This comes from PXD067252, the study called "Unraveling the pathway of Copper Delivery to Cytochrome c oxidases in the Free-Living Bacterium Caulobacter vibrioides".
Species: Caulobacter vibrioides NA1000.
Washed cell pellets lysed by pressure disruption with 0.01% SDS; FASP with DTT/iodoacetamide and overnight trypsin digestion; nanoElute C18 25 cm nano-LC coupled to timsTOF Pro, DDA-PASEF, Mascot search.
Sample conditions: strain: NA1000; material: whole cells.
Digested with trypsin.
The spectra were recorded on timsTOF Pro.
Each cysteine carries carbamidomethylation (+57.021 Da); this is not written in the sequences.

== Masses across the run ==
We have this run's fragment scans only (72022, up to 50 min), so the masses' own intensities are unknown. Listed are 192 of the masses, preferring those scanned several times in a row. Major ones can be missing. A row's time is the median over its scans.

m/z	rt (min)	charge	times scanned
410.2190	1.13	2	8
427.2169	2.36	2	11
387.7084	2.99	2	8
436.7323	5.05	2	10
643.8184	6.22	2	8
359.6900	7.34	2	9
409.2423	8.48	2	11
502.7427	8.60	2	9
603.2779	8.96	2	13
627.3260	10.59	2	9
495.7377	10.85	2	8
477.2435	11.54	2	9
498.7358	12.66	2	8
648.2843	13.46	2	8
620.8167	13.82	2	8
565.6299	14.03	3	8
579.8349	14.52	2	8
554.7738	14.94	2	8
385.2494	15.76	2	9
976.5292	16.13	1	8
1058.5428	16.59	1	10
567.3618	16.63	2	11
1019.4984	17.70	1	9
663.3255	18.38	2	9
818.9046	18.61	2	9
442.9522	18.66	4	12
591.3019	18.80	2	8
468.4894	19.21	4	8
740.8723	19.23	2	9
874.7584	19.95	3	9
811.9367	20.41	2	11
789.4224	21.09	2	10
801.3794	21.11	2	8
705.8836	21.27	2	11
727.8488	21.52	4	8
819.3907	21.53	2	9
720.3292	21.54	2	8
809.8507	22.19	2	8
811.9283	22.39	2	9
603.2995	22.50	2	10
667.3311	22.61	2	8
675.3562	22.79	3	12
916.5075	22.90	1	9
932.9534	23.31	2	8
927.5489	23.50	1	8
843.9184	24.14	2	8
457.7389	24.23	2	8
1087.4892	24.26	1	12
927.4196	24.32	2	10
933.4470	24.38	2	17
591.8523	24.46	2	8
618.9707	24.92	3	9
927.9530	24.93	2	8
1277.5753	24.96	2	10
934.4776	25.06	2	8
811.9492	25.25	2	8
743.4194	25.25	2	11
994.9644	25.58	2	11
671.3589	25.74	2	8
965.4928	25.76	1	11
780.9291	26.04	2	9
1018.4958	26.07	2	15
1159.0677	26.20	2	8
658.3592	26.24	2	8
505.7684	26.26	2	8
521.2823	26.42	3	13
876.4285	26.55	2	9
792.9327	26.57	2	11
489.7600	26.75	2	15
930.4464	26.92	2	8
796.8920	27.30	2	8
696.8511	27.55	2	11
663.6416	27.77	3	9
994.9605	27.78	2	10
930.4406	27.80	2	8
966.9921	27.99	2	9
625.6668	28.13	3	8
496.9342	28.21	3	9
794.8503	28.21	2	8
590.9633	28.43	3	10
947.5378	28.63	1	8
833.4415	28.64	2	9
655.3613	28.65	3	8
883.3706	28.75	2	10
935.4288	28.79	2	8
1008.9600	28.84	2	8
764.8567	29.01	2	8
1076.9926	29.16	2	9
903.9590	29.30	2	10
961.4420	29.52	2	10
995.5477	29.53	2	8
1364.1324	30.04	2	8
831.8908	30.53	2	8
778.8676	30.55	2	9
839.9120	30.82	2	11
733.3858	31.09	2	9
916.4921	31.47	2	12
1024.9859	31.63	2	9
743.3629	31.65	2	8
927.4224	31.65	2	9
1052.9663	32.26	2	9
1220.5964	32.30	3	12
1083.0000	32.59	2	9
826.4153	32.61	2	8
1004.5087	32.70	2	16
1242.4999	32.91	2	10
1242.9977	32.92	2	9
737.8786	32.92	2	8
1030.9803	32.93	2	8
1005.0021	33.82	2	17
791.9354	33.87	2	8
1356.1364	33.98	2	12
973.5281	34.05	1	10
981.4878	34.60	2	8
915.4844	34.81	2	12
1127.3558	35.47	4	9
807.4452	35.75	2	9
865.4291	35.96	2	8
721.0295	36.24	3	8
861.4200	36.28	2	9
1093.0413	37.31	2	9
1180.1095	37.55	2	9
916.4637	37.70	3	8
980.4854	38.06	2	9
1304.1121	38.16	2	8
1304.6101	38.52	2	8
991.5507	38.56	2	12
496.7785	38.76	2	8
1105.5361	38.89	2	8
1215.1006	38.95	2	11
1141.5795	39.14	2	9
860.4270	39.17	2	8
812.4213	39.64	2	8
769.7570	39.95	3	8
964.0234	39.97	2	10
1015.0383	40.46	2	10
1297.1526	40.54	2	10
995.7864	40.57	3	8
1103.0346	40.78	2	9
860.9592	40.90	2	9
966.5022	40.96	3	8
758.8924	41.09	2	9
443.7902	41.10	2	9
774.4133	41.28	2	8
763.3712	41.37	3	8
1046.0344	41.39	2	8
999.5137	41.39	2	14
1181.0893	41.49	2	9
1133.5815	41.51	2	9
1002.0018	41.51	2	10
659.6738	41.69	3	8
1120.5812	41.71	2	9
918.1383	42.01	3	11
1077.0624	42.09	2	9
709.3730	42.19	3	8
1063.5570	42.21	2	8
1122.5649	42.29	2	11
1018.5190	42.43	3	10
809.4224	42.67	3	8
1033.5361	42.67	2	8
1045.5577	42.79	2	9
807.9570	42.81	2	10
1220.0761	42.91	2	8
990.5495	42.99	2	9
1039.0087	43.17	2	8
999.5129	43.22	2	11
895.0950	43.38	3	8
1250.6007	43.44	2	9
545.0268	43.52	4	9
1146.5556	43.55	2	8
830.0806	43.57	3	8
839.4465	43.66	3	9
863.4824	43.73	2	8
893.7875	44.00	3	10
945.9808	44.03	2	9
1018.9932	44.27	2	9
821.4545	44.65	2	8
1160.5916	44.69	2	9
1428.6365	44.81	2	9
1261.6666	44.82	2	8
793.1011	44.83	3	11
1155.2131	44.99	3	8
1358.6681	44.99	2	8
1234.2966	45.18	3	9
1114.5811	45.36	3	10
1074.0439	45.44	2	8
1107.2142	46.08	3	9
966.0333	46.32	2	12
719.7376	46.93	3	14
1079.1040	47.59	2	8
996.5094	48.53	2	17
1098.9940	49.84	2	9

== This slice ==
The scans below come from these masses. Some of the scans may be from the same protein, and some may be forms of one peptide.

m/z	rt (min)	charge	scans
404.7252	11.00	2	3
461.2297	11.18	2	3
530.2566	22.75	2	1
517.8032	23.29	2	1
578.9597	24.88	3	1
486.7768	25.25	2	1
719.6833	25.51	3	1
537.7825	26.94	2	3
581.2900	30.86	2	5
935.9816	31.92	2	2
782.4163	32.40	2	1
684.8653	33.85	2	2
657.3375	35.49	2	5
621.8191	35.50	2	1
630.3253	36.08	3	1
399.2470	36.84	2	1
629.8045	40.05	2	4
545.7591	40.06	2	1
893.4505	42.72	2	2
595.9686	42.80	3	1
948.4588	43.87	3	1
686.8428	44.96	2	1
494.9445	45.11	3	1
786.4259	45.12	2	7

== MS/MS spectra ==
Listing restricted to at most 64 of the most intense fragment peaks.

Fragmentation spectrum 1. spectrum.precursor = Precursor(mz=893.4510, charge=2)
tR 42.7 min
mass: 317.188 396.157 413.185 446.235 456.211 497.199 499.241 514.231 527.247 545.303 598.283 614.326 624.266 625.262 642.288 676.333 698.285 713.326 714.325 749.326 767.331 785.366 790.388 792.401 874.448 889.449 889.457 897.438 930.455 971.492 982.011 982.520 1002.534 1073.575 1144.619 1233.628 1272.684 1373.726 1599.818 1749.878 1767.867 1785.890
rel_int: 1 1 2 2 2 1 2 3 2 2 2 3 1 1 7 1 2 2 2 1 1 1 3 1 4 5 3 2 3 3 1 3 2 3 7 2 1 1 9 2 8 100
Peaks accounted for: 317.188 y3 +AAR, 446.235 y4 +E, 545.303 y5 +V, 676.333 y6 +M, 790.388 y7 +N, 889.457 y8 +V, 1002.534 y9 +I, 1073.575 y10 +A, 1144.619 y11 +A, 1272.684 y12 +Q, 1373.726 y13 +T, 1599.818 y15 +PE, 413.185 b3 +WPE, 514.231 b4 +T, 642.288 b5 +Q, 713.326 b6 +A, 897.438 b8 +AI, 624.266 b5-H2O, 625.262 b5-NH3, 767.331 b7-NH3, 1785.890 parent, 456.211 int PETQ, 527.247 int PETQA, 598.283 int PETQAA
Top candidate: WPETQAAIVNMVEAAR (very strong)
Protein: 5-methyltetrahydropteroyltriglutamate--homocysteine methyltransferase (metE, Q9AAW1)

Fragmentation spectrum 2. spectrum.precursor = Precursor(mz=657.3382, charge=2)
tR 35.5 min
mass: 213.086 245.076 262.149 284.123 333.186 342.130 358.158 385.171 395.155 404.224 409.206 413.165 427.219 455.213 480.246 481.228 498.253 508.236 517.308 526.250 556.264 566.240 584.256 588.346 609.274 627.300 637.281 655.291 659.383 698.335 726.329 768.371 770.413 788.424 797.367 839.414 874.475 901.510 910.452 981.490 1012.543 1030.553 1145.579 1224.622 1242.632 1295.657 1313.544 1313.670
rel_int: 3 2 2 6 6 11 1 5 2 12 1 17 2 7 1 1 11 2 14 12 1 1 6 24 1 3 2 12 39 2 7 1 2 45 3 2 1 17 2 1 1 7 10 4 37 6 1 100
Peaks accounted for: 262.149 y2 +SR, 333.186 y3 +A, 404.224 y4 +A, 517.308 y5 +L, 588.346 y6 +A, 659.383 y7 +A, 788.424 y8 +E, 901.510 y9 +L, 1030.553 y10 +E, 1145.579 y11 +D, 1242.632 y12 +P, 284.123 b3 +APD, 413.165 b4 +E, 526.250 b5 +L, 655.291 b6 +E, 726.329 b7 +A, 797.367 b8 +A, 910.452 b9 +L, 981.490 b10 +A, 770.413 y8-H2O, 1012.543 y10-H2O, 1224.622 y12-H2O, 395.155 b4-H2O, 508.236 b5-H2O, 637.281 b6-H2O, 385.171 a4, 498.253 a5, 627.300 a6, 698.335 a7, 1313.670 parent, 213.086 int PD, 245.076 int DE, 342.130 int PDE, 358.158 int DEL, 455.213 int PDEL, 584.256 int PDELE
Top candidate: APDELEAALAASR (very strong)
Protein: 5-methyltetrahydropteroyltriglutamate--homocysteine methyltransferase (metE, Q9AAW1)

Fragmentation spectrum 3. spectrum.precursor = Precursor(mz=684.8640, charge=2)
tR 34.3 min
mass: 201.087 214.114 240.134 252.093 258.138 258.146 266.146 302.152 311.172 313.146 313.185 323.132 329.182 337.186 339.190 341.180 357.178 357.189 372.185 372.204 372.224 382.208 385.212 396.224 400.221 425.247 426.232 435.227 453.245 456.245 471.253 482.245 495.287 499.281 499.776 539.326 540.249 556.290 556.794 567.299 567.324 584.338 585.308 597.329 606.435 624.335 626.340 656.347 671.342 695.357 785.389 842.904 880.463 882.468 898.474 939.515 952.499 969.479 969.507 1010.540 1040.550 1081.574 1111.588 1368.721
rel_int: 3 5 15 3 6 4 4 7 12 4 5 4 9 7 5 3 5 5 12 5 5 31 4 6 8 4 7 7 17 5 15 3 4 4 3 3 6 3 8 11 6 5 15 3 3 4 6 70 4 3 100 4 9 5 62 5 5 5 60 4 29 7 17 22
Peaks accounted for: 585.308 y6, 656.347 y7 +A, 785.389 y8 +E, 898.474 y9 +L, 969.507 y10 +A, 1040.550 y11 +A, 1111.588 y12 +A, 556.290 y12²⁺, 258.146 b3 +ASV, 329.182 b4 +A, 400.221 b5 +A, 471.253 b6 +A, 584.338 b7 +L, 567.299 y6-H2O, 880.463 y9-H2O, 952.499 y10-NH3, 597.329 y13-NH3²⁺, 240.134 b3-H2O, 311.172 b4-H2O, 382.208 b5-H2O, 453.245 b6-H2O, 372.224 a5, 1368.721 parent, 201.087 int EA, 313.185 int VAAA
Top candidate: ASVAAALEAS[Dehydrated]AQAAR (moderate)
Protein: 5-methyltetrahydropteroyltriglutamate--homocysteine methyltransferase (metE, Q9AAW1), if the peptide is right

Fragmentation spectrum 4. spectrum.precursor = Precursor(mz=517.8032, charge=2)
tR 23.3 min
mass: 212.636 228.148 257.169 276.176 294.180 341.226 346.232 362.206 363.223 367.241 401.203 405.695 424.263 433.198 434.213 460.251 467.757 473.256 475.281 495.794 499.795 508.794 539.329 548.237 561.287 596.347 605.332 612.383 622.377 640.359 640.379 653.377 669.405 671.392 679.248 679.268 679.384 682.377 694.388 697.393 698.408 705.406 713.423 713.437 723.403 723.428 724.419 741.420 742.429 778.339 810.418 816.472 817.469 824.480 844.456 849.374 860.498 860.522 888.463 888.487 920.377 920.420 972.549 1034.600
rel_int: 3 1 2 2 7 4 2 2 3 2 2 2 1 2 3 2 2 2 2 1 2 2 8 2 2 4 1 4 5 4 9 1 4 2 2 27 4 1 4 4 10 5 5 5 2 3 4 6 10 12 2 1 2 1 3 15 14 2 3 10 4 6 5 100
Peaks accounted for: 294.180 y2 +FK, 694.388 y6, 228.148 b2 +AR, 341.226 b3 +L, 539.329 b5 +PT, 640.379 b6 +T, 741.420 b7 +T, 888.487 b8 +F, 622.377 b6-H2O, 723.403 b7-H2O, 362.206 b7-H2O²⁺, 612.383 a6, 713.423 a7, 860.498 a8, 508.794 parent-H2O²⁺, 1034.600 parent
Top candidate: ARLPTTTFK (very strong)
Protein: PadR-family transcriptional regulator (CCNA_03287, A0A0H3CCX3)

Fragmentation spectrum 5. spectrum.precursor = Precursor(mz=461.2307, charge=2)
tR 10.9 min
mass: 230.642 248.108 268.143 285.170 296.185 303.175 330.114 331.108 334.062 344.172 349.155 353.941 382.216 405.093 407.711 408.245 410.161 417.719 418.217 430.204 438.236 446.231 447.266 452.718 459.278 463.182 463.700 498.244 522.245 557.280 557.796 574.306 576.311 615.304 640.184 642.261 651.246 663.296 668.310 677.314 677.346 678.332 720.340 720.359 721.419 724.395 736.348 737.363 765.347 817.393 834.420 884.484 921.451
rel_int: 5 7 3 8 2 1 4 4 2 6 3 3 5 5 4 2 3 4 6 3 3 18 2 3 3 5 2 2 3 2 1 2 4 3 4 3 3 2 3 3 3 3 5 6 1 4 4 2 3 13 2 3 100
Peaks accounted for: 459.278 y3 +QRR, 574.306 y4 +D, 737.363 y5 +Y, 834.420 y6 +P, 463.182 b4, 557.280 y4-NH3, 720.340 y5-NH3, 817.393 y6-NH3, 452.718 parent-NH3²⁺, 921.451 parent
Top candidate: SPYDQRR (strong)
Protein: 5-methyltetrahydropteroyltriglutamate--homocysteine methyltransferase (metE, Q9AAW1)

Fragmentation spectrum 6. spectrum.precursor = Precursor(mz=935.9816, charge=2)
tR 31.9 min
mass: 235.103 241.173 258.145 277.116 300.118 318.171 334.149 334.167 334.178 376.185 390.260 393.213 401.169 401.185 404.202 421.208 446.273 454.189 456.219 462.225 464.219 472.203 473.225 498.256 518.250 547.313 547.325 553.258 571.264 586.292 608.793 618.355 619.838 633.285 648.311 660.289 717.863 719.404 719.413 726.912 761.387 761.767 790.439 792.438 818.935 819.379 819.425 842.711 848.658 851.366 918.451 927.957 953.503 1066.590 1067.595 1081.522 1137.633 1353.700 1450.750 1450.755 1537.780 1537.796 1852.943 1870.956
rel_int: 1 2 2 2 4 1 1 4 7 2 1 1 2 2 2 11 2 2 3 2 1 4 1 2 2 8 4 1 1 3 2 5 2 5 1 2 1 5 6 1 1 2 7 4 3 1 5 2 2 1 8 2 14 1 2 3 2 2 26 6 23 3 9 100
Peaks accounted for: no ion series assigned
Top candidate: unidentified

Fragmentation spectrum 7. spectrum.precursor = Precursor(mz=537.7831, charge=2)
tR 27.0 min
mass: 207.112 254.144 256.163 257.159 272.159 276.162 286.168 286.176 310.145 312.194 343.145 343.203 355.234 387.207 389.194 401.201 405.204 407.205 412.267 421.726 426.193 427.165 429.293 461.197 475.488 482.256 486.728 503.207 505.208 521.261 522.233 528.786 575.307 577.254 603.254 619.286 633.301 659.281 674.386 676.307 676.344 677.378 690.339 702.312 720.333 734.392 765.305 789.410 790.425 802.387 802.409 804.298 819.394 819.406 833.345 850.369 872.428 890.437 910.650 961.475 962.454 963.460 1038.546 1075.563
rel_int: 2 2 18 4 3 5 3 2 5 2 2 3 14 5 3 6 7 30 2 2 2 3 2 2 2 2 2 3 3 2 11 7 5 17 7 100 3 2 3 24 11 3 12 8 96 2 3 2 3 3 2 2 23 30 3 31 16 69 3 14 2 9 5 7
Peaks accounted for: 407.205 y3 +MTR, 522.233 y4 +D, 619.286 y5 +P, 310.145 y5²⁺, 720.333 y6 +T, 819.406 y7 +V, 890.437 y8 +A, 961.475 y9 +A, 256.163 b3 +LAA, 355.234 b4 +V, 389.194 y3-H2O, 505.208 y4-NH3, 401.201 y7-H2O²⁺, 872.428 y8-H2O, 272.159 int AVT
Top candidate: LAAVTPDMTR (very strong)
Protein: 5-methyltetrahydropteroyltriglutamate--homocysteine methyltransferase (metE, Q9AAW1)

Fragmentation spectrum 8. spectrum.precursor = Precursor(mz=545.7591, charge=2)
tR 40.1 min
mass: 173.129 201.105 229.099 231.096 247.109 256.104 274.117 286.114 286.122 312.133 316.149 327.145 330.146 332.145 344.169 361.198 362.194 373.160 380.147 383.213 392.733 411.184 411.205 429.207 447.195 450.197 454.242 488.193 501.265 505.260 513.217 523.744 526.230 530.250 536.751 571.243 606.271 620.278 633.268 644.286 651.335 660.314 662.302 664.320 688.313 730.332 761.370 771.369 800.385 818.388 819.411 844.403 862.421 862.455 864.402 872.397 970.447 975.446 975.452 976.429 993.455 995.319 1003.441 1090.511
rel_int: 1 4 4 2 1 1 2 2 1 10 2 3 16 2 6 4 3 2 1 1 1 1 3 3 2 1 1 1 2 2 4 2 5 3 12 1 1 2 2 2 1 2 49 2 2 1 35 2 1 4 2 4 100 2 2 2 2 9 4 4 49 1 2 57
Peaks accounted for: 361.198 y2 +WR, 662.302 y4 +DW, 761.370 y5 +V, 862.421 y6 +T, 993.455 y7 +M, 229.099 b2 +PM, 330.146 b3 +T, 730.332 b6 +VDW, 344.169 y2-NH3, 530.250 y3-NH3, 644.286 y4-H2O, 844.403 y6-H2O, 975.452 y7-H2O, 976.429 y7-NH3, 312.133 b3-H2O, 411.205 b4-H2O, 526.230 b5-H2O, 201.105 a2, 536.751 parent-H2O²⁺, 1090.511 parent, 316.149 int TVD, 488.193 int DWW
Top candidate: PMTVDWWR (very strong)
Protein: 5-methyltetrahydropteroyltriglutamate--homocysteine methyltransferase (metE, Q9AAW1)

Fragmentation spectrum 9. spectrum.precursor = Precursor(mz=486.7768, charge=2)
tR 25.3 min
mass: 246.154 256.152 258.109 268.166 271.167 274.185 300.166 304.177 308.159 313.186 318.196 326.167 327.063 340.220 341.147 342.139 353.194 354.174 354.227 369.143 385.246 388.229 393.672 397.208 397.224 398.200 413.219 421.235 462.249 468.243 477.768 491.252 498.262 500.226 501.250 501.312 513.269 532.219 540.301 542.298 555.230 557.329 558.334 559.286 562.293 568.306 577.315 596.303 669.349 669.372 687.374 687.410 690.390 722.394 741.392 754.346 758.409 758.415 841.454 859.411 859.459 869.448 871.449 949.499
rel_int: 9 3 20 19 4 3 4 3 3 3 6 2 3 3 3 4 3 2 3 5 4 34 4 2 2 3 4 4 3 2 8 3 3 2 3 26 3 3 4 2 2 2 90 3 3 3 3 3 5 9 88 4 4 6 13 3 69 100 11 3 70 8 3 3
Peaks accounted for: 246.154 y2 +AR, 388.229 y4 +AA, 501.312 y5 +L, 558.334 y6 +G, 687.374 y7 +E, 758.415 y8 +A, 859.459 y9 +T, 300.166 y3-NH3, 741.392 y8-NH3, 841.454 y9-H2O, 268.166 b3-H2O, 397.208 b4-H2O, 477.768 parent-H2O²⁺, 258.109 int AEG, 313.186 int GLAA
Top candidate: LTAEGLAAAR (very strong)
Protein: PadR-family transcriptional regulator (CCNA_03287, A0A0H3CCX3)

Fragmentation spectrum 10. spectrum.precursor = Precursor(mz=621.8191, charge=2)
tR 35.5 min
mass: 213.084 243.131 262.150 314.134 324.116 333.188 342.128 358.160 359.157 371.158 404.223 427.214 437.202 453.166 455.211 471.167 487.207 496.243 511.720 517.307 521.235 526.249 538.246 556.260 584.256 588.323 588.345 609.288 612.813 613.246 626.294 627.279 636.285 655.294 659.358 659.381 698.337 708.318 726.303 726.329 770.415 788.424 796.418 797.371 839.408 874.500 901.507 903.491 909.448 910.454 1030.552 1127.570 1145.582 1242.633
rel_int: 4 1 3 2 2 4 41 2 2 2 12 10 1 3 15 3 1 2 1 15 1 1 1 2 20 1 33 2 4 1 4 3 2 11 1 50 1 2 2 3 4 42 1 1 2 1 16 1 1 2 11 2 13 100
Relative to scan 2, this peptide measures about 71.04 Da lighter. Recurring here: scan 2's y4, y5, y6, y7, y8, y9, y10 and y11. Shifted by that mass: scan 2's b3 to 213.084 (b2 here), b4 to 342.128 (b3 here), b5 to 455.211 (b4 here), b6 to 584.256 (b5 here), b7 to 655.294 (b6 here).
Peaks accounted for: 262.150 y2 +SR, 333.188 y3 +A, 404.223 y4 +A, 517.307 y5 +L, 588.345 y6 +A, 659.381 y7 +A, 788.424 y8 +E, 901.507 y9 +L, 1030.552 y10 +E, 1145.582 y11 +D, 213.084 b2 +PD, 342.128 b3 +E, 455.211 b4 +L, 584.256 b5 +E, 655.294 b6 +A, 726.329 b7 +A, 839.408 b8 +L, 910.454 b9 +A, 770.415 y8-H2O, 1127.570 y11-H2O, 324.116 b3-H2O, 437.202 b4-H2O, 708.318 b7-H2O, 314.134 a3, 427.214 a4, 556.260 a5, 698.337 a7, 612.813 parent-H2O²⁺, 1242.633 parent, 358.160 int DEL
Top candidate: PDELEAALAASR (very strong)
Protein: 5-methyltetrahydropteroyltriglutamate--homocysteine methyltransferase (metE, Q9AAW1)

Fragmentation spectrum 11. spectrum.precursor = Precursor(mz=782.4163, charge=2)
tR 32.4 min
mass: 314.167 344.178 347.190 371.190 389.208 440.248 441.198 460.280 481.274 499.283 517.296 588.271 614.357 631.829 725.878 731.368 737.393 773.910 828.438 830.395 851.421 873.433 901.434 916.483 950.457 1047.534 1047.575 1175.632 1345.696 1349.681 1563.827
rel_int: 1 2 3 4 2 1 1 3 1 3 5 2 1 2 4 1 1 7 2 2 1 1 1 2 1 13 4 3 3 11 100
Peaks accounted for: 347.190 y3 +EAK, 460.280 y4 +L, 851.421 y7 +DEF, 1047.534 y9 +PV, 1175.632 y10 +K, 631.829 y11²⁺ +S, 1349.681 y12 +S, 725.878 y13²⁺ +T, 389.208 b4, 517.296 b5 +K, 614.357 b6 +P, 828.438 b8 +VD, 371.190 b4-H2O, 499.283 b5-H2O, 773.910 parent-NH3²⁺, 1563.827 parent, 440.248 int KPVD, 441.198 int PVDE
Top candidate: LTSSKPVDEFLEAK (very strong)
Protein: 5-methyltetrahydropteroyltriglutamate--homocysteine methyltransferase (metE, Q9AAW1)

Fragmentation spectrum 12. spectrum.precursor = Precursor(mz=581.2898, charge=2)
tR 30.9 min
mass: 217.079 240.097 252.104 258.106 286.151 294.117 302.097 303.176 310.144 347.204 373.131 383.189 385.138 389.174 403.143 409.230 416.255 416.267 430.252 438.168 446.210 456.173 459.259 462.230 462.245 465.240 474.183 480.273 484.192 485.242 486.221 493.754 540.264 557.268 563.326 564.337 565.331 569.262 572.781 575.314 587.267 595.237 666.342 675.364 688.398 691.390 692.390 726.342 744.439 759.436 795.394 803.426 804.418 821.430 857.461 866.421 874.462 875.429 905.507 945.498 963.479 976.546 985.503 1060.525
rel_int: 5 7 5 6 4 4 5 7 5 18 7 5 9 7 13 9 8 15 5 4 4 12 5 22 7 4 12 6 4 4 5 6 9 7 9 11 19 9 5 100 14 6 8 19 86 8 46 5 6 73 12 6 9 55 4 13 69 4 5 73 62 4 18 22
Peaks accounted for: 347.204 y3 +TAR, 462.230 y4 +D, 575.314 y5 +L, 688.398 y6 +L, 759.436 y7 +A, 874.462 y8 +D, 945.498 y9 +A, 1060.525 y10 +D, 217.079 b2 +TD, 403.143 b4 +AD, 474.183 b5 +A, 587.267 b6 +L, 385.138 b4-H2O, 456.173 b5-H2O, 569.262 b6-H2O, 572.781 parent-NH3²⁺, 258.106 int ADA, 302.097 int DAD
Top candidate: TDADALLDTAR (very strong)
Protein: 5-methyltetrahydropteroyltriglutamate--homocysteine methyltransferase (metE, Q9AAW1)

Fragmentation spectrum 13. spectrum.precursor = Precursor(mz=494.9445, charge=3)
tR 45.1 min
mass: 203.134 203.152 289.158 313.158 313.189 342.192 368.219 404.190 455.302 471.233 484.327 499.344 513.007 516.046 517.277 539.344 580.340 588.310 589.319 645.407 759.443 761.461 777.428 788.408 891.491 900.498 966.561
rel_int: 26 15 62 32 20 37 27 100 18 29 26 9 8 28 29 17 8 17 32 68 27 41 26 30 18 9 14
Peaks accounted for: 289.158 y3 +GGR, 404.190 y4 +N[Deamidated], 517.277 y5 +L, 588.310 y6 +A, 900.498 y9 +LAQ, 966.561 b10, 313.189 int LAQ
Top candidate: VEALAVLAQALN[Deamidated]GGR (moderate)
Protein: 5-methyltetrahydropteroyltriglutamate--homocysteine methyltransferase (metE, Q9AAW1), if the peptide is right

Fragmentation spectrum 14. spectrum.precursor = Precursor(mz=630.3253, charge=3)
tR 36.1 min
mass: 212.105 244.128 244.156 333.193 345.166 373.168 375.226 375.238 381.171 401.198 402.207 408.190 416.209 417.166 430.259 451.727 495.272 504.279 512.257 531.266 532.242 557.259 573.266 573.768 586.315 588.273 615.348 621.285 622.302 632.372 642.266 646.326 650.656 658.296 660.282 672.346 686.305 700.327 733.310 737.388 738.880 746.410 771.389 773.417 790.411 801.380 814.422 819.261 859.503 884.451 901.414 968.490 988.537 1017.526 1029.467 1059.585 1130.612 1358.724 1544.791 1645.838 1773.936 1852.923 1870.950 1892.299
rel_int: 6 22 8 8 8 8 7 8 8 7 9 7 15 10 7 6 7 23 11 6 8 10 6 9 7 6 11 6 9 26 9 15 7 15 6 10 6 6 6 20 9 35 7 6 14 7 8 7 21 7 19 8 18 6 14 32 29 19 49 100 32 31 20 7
Peaks accounted for: 375.238 y3 +LSR, 504.279 y4 +E, 632.372 y5 +K, 746.410 y6 +N, 859.503 y7 +L, 430.259 y7²⁺, 988.537 y8 +E, 1059.585 y9 +A, 1130.612 y10 +A, 615.348 y11²⁺ +V, 1358.724 y12 +E, 737.388 y13²⁺ +D, 1544.791 y14 +A, 1645.838 y15 +T, 1773.936 y16 +K, 244.128 b2 +DK, 416.209 b4 +TA, 660.282 b6 +DE, 901.414 b9 +VAA, 814.422 b15²⁺, 642.266 b6-H2O
Top candidate: DKTADEVAAELNKELSR (very strong)
Protein: Cation/multidrug efflux pump, AcrB family (acrB3, A0A0H3C7I8)

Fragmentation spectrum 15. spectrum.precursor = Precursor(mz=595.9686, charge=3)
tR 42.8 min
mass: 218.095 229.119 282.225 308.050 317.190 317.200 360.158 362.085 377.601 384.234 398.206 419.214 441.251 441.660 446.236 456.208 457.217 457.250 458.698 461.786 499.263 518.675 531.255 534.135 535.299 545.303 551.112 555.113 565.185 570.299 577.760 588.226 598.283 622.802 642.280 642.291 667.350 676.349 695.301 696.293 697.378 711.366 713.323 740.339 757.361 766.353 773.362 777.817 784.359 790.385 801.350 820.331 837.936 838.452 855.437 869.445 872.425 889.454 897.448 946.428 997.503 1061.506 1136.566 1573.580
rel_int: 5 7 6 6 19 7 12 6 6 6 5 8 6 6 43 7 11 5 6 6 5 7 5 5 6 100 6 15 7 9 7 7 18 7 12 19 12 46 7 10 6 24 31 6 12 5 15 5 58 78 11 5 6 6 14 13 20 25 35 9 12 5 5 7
Same neutral mass as scan 1, in a different charge state and at about the same time. Recurring here: that scan's b6, b8, y3, y4, y5, y6, y7 and y8.
Peaks accounted for: 317.190 y3 +AAR, 446.236 y4 +E, 545.303 y5 +V, 676.349 y6 +M, 790.385 y7 +N, 889.454 y8 +V, 642.291 b5, 713.323 b6 +A, 784.359 b7 +A, 897.448 b8 +I, 773.362 y7-NH3, 872.425 y8-NH3, 696.293 b6-NH3, 766.353 b7-H2O, 869.445 a8, 229.119 int VE, 360.158 int MVE, 456.208 int PETQ, 598.283 int PETQAA
Top candidate: WPETQAAIVNMVEAAR (very strong)
Protein: 5-methyltetrahydropteroyltriglutamate--homocysteine methyltransferase (metE, Q9AAW1)

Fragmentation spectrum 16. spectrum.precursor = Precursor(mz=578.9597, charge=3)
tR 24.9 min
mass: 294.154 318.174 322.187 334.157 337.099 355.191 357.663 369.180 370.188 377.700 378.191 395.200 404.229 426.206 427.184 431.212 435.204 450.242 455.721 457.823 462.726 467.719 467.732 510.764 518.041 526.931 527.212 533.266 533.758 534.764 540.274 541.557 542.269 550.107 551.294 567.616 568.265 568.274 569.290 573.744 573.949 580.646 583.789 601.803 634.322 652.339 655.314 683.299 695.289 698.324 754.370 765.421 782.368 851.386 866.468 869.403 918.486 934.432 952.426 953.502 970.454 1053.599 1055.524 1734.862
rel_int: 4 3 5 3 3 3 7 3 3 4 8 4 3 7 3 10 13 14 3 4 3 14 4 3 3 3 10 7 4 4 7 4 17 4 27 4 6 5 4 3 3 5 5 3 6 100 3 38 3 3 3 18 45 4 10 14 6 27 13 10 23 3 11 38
Peaks accounted for: 322.187 y2 +FR, 450.242 y3 +Q, 551.294 y4 +T, 652.339 y5 +T, 765.421 y6 +I, 866.468 y7 +T, 953.502 y8 +S, 526.931 y13³⁺, 294.154 b3 +GVH, 431.212 b4 +H, 568.274 b5 +H, 683.299 b6 +D, 782.368 b7 +V, 869.403 b8 +S, 435.204 b8²⁺, 970.454 b9 +T, 542.269 b10²⁺ +I, 634.322 y5-H2O, 851.386 b8-H2O, 426.206 b8-H2O²⁺, 952.426 b9-H2O, 533.266 b10-H2O²⁺, 583.789 b11-H2O²⁺, 540.274 a5, 754.370 a7, 1734.862 parent, 527.212 int HHHD
Top candidate: GVHHHDVSTITTQFR (very strong)
Protein: GTP cyclohydrolase 1 (folE, Q9AAY3)

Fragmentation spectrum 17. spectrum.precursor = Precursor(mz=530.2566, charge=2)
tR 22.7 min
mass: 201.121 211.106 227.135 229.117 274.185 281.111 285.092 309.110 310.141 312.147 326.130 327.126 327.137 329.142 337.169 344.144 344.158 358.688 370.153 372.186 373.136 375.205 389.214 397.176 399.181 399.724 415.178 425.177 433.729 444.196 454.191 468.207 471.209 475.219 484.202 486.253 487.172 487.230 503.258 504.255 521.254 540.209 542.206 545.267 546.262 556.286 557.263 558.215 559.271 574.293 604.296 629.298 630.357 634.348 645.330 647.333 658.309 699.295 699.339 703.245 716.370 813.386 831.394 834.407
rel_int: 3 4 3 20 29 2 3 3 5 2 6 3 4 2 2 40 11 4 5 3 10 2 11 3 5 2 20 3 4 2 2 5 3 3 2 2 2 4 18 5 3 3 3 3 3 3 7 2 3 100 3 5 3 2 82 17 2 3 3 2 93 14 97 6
Peaks accounted for: 274.185 y2 +VR, 389.214 y3 +D, 503.258 y4 +N, 574.293 y5 +A, 645.330 y6 +A, 716.370 y7 +A, 358.688 y7²⁺, 831.394 y8 +D, 229.117 b2 +DL, 344.144 b3 +D, 415.178 b4 +A, 557.263 b6 +AA, 372.186 y3-NH3, 556.286 y5-H2O, 699.339 y7-NH3, 813.386 y8-H2O, 211.106 b2-H2O, 326.130 b3-H2O, 397.176 b4-H2O, 468.207 b5-H2O, 201.121 a2, 521.254 parent-H2O²⁺, 329.142 int NDV
Top candidate: DLDAAANDVR (very strong)
Protein: Cation/multidrug efflux pump, AcrB family (acrB3, A0A0H3C7I8)

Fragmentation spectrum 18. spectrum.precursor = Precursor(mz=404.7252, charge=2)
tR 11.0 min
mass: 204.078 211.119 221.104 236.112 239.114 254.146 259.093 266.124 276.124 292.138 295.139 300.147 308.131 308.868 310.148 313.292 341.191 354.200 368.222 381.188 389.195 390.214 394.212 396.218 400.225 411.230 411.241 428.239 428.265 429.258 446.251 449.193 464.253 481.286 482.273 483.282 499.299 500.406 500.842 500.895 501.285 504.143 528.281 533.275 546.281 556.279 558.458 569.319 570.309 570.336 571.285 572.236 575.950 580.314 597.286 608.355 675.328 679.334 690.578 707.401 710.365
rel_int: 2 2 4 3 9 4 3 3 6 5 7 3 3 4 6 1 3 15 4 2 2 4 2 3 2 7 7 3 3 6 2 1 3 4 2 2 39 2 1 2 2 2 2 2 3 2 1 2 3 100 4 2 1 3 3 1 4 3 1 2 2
Peaks accounted for: 428.265 y4, 499.299 y5 +A, 570.336 y6 +A, 707.401 y7 +H, 354.200 y7²⁺, 239.114 b2 +TH, 310.148 b3 +A, 381.188 b4 +A, 411.230 y4-NH3, 482.273 y5-NH3, 221.104 b2-H2O, 292.138 b3-H2O, 211.119 a2, 396.218 parent-NH3²⁺
Top candidate: THAAPGVR (strong)
Protein: 5-methyltetrahydropteroyltriglutamate--homocysteine methyltransferase (metE, Q9AAW1)

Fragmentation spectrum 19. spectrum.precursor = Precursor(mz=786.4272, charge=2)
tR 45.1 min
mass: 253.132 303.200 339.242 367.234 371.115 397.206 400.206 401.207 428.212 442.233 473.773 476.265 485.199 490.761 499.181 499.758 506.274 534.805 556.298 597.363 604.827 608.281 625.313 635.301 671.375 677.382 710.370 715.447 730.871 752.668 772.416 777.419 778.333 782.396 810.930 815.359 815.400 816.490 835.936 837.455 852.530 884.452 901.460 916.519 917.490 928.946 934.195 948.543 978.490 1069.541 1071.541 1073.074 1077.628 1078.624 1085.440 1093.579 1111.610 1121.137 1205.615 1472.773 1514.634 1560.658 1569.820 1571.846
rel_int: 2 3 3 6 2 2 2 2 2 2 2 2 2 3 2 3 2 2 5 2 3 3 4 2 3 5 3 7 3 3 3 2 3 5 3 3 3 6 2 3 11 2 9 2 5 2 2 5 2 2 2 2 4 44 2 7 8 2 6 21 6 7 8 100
Peaks accounted for: 715.447 y7, 816.490 y8 +T, 1205.615 y11 +EEM, 1472.773 y14 +PAV, 367.234 b4, 625.313 b6 +EE, 1071.541 b10, 597.363 y6-NH3, 777.419 parent-H2O²⁺, 1571.846 parent
Top candidate: VPAVEEMTTLLAAAR (strong)
Protein: 5-methyltetrahydropteroyltriglutamate--homocysteine methyltransferase (metE, Q9AAW1)

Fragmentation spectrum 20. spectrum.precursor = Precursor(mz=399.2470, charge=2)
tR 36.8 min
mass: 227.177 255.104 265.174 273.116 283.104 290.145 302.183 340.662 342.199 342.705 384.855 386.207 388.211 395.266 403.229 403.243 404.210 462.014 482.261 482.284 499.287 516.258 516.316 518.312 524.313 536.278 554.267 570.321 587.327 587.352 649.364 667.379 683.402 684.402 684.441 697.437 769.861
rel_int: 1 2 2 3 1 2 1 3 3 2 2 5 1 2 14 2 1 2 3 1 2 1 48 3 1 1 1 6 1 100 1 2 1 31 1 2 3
Peaks accounted for: 290.145 y2 +DR, 403.229 y3 +L, 516.316 y4 +L, 587.352 y5 +A, 684.402 y6 +P, 342.705 y6²⁺, 395.266 b4, 273.116 y2-NH3, 386.207 y3-NH3, 499.287 y4-NH3, 570.321 y5-NH3, 667.379 y6-NH3, 342.199 int LLD
Top candidate: LPALLDR (very strong)
Protein: 5-methyltetrahydropteroyltriglutamate--homocysteine methyltransferase (metE, Q9AAW1)

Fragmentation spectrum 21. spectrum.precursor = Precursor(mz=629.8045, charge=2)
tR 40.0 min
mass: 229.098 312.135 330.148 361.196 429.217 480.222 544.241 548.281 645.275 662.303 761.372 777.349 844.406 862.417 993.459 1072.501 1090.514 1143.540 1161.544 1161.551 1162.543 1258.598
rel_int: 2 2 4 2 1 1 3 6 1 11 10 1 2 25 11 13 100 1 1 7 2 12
Relative to scan 8, the neutral mass is about 168.09 Da heavier. Recurring here: scan 8's y2, y4, y5, y6 and y7.
Peaks accounted for: 361.196 y2 +WR, 662.303 y4 +DW, 761.372 y5 +V, 862.417 y6 +T, 993.459 y7 +M, 1090.514 y8 +P, 1161.551 y9 +A, 645.275 y4-NH3, 844.406 y6-H2O, 1072.501 y8-H2O, 1143.540 y9-H2O, 480.222 b5-H2O, 1258.598 parent, 229.098 int PM, 312.135 int PMT-H2O, 330.148 int PMT, 429.217 int PMTV, 544.241 int PMTVD
Top candidate: PAPMTVDWWR (very strong)
Protein: 5-methyltetrahydropteroyltriglutamate--homocysteine methyltransferase (metE, Q9AAW1)

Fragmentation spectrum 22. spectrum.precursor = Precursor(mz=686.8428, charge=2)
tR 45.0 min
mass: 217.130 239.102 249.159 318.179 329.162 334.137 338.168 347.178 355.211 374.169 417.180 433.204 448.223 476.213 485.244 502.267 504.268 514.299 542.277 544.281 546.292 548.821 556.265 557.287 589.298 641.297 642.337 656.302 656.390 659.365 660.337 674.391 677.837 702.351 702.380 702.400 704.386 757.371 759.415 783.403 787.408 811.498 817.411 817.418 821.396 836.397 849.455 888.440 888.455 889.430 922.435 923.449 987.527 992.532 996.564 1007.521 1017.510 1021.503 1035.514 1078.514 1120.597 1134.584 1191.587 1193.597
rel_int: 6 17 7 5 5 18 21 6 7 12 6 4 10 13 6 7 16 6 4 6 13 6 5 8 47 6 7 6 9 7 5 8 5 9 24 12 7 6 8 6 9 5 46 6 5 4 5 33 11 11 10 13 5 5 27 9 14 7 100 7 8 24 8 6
Peaks accounted for: 239.102 y2 +GY, 338.168 y3 +V, 485.244 y4 +F, 347.178 b3 +SKM, 476.213 b4 +E, 589.298 b5 +L, 702.380 b6 +L, 817.411 b7 +D, 888.455 b8 +A, 1035.514 b9 +F, 1134.584 b10 +V, 1191.587 b11 +G, 329.162 b3-H2O, 1017.510 b9-H2O, 448.223 a4, 674.391 a6, 1007.521 a9, 677.837 parent-H2O²⁺, 318.179 int AFV, 334.137 int DAF, 433.204 int DAFV, 502.267 int KMEL
Top candidate: SKMELLDAFVGY (very strong)
Protein: 5-methyltetrahydropteroyltriglutamate--homocysteine methyltransferase (metE, Q9AAW1)

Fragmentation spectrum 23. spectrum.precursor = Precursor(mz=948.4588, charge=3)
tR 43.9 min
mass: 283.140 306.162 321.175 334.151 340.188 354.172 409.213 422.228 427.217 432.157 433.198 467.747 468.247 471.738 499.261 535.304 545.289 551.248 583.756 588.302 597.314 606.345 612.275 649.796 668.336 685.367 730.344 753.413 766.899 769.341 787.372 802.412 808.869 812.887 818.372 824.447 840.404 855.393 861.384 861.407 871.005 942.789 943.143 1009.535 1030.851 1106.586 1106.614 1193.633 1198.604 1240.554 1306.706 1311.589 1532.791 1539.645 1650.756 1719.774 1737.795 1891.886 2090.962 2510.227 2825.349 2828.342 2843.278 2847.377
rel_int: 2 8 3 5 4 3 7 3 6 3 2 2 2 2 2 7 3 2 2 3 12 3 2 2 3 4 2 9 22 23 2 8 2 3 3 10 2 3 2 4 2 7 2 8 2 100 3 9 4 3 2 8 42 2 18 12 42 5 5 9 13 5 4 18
Peaks accounted for: 321.175 y3 +SSK, 422.228 y4 +T, 535.304 y5 +L, 606.345 y6 +A, 753.413 y7 +F, 824.447 y8 +A, 1009.535 y10 +GQ, 1106.586 y11 +P, 1193.633 y12 +S, 597.314 y12²⁺, 1306.706 y13 +L, 1532.791 y15 +PE, 766.899 y15²⁺, 802.412 y16²⁺ +A, 2510.227 y23, 334.151 b2 +WF, 1240.554 b9, 1311.589 b10 +A, 769.341 b12²⁺ +PE, 1650.756 b13 +L, 1737.795 b14 +S, 1891.886 b16 +PG, 2090.962 b18 +QA, 467.747 y9-H2O²⁺, 468.247 y9-NH3²⁺, 545.289 y11-NH3²⁺, 588.302 y12-H2O²⁺, 1719.774 b14-H2O, 306.162 a2, 942.789 parent-NH3³⁺, 283.140 int PGQ, 340.188 int PEL, 427.217 int PELS
Top candidate: WFDTNYHYLAPELSPGQAFALTSSK (very strong)
Protein: 5-methyltetrahydropteroyltriglutamate--homocysteine methyltransferase (metE, Q9AAW1)

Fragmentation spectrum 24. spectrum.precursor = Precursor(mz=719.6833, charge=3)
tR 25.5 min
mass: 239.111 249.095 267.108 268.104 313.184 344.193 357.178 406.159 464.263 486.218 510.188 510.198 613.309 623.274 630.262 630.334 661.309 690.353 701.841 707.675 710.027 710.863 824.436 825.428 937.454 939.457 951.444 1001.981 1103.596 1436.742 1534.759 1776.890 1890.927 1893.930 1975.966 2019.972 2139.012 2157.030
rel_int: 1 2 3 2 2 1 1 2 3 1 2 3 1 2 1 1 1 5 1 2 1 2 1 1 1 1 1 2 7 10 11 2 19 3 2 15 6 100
Peaks accounted for: 464.263 y4, 690.353 y6 +PE, 1103.596 y10, 710.863 y13²⁺ +TTD, 1534.759 y15 +GG, 824.436 y16²⁺ +I, 1776.890 y17 +E, 1890.927 y18 +N, 2019.972 y19 +E, 267.108 b2 +HE, 510.198 b4 +NE, 623.274 b5 +I, 937.454 y18-NH3²⁺, 1001.981 y19-NH3²⁺, 249.095 b2-H2O, 239.111 a2, 2157.030 parent, 357.178 int NEI, 486.218 int ENEI
Top candidate: HENEIGGTTDVASRPEFAAR (strong)
Protein: glycerophosphodiester phosphodiesterase (CCNA_03381, A0A0H3CC62)

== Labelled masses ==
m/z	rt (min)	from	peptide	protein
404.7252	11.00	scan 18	THAAPGVR	metE
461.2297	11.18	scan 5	SPYDQRR	metE
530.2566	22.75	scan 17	DLDAAANDVR	acrB3
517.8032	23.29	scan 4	ARLPTTTFK	PadR-family transcriptional regulator (A0A0H3CCX3)
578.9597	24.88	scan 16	GVHHHDVSTITTQFR	folE
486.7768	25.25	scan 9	LTAEGLAAAR	PadR-family transcriptional regulator (A0A0H3CCX3)
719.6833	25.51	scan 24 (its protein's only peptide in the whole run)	HENEIGGTTDVASRPEFAAR	glycerophosphodiester phosphodiesterase (A0A0H3CC62) (rests on one peptide)
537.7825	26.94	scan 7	LAAVTPDMTR	metE
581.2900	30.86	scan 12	TDADALLDTAR	metE
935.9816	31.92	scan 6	no label	-
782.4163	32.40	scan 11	LTSSKPVDEFLEAK	metE
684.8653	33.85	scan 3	ASVAAALEAS[Dehydrated]AQAAR (uncertain)	metE, if the peptide is right
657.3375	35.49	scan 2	APDELEAALAASR	metE
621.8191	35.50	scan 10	PDELEAALAASR	metE
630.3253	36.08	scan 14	DKTADEVAAELNKELSR	acrB3
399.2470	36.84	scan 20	LPALLDR	metE
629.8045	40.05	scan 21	PAPMTVDWWR	metE
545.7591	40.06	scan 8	PMTVDWWR	metE
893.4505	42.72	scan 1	WPETQAAIVNMVEAAR	metE
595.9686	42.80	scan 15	WPETQAAIVNMVEAAR	metE
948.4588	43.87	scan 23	WFDTNYHYLAPELSPGQAFALTSSK	metE
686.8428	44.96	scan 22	SKMELLDAFVGY	metE
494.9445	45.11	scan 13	VEALAVLAQALN[Deamidated]GGR (uncertain)	metE, if the peptide is right
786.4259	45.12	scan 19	VPAVEEMTTLLAAAR	metE

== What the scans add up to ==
- Scans 1, 2, 5, 7, 8, 10, 11, 12, 15, 18, 19, 20, 21, 22 and 23: 14 peptides of 5-methyltetrahydropteroyltriglutamate--homocysteine methyltransferase (metE, Q9AAW1). These scans cover residues 31-41, 133-166, 248-255, 287-299, 319-325, 420-429, 432-438, 553-562, 693-704, 722-736 and 757-772 of its 777 residues. Scans 3 and 13 may belong here too.
- Scans 4 and 9: 2 peptides of PadR-family transcriptional regulator (CCNA_03287, A0A0H3CCX3). These scans cover residues 75-84 and 89-97 of its 101 residues.
- Scans 14 and 17: 2 peptides of Cation/multidrug efflux pump, AcrB family (acrB3, A0A0H3C7I8). These scans cover residues 99-108 and 627-643 of its 1047 residues.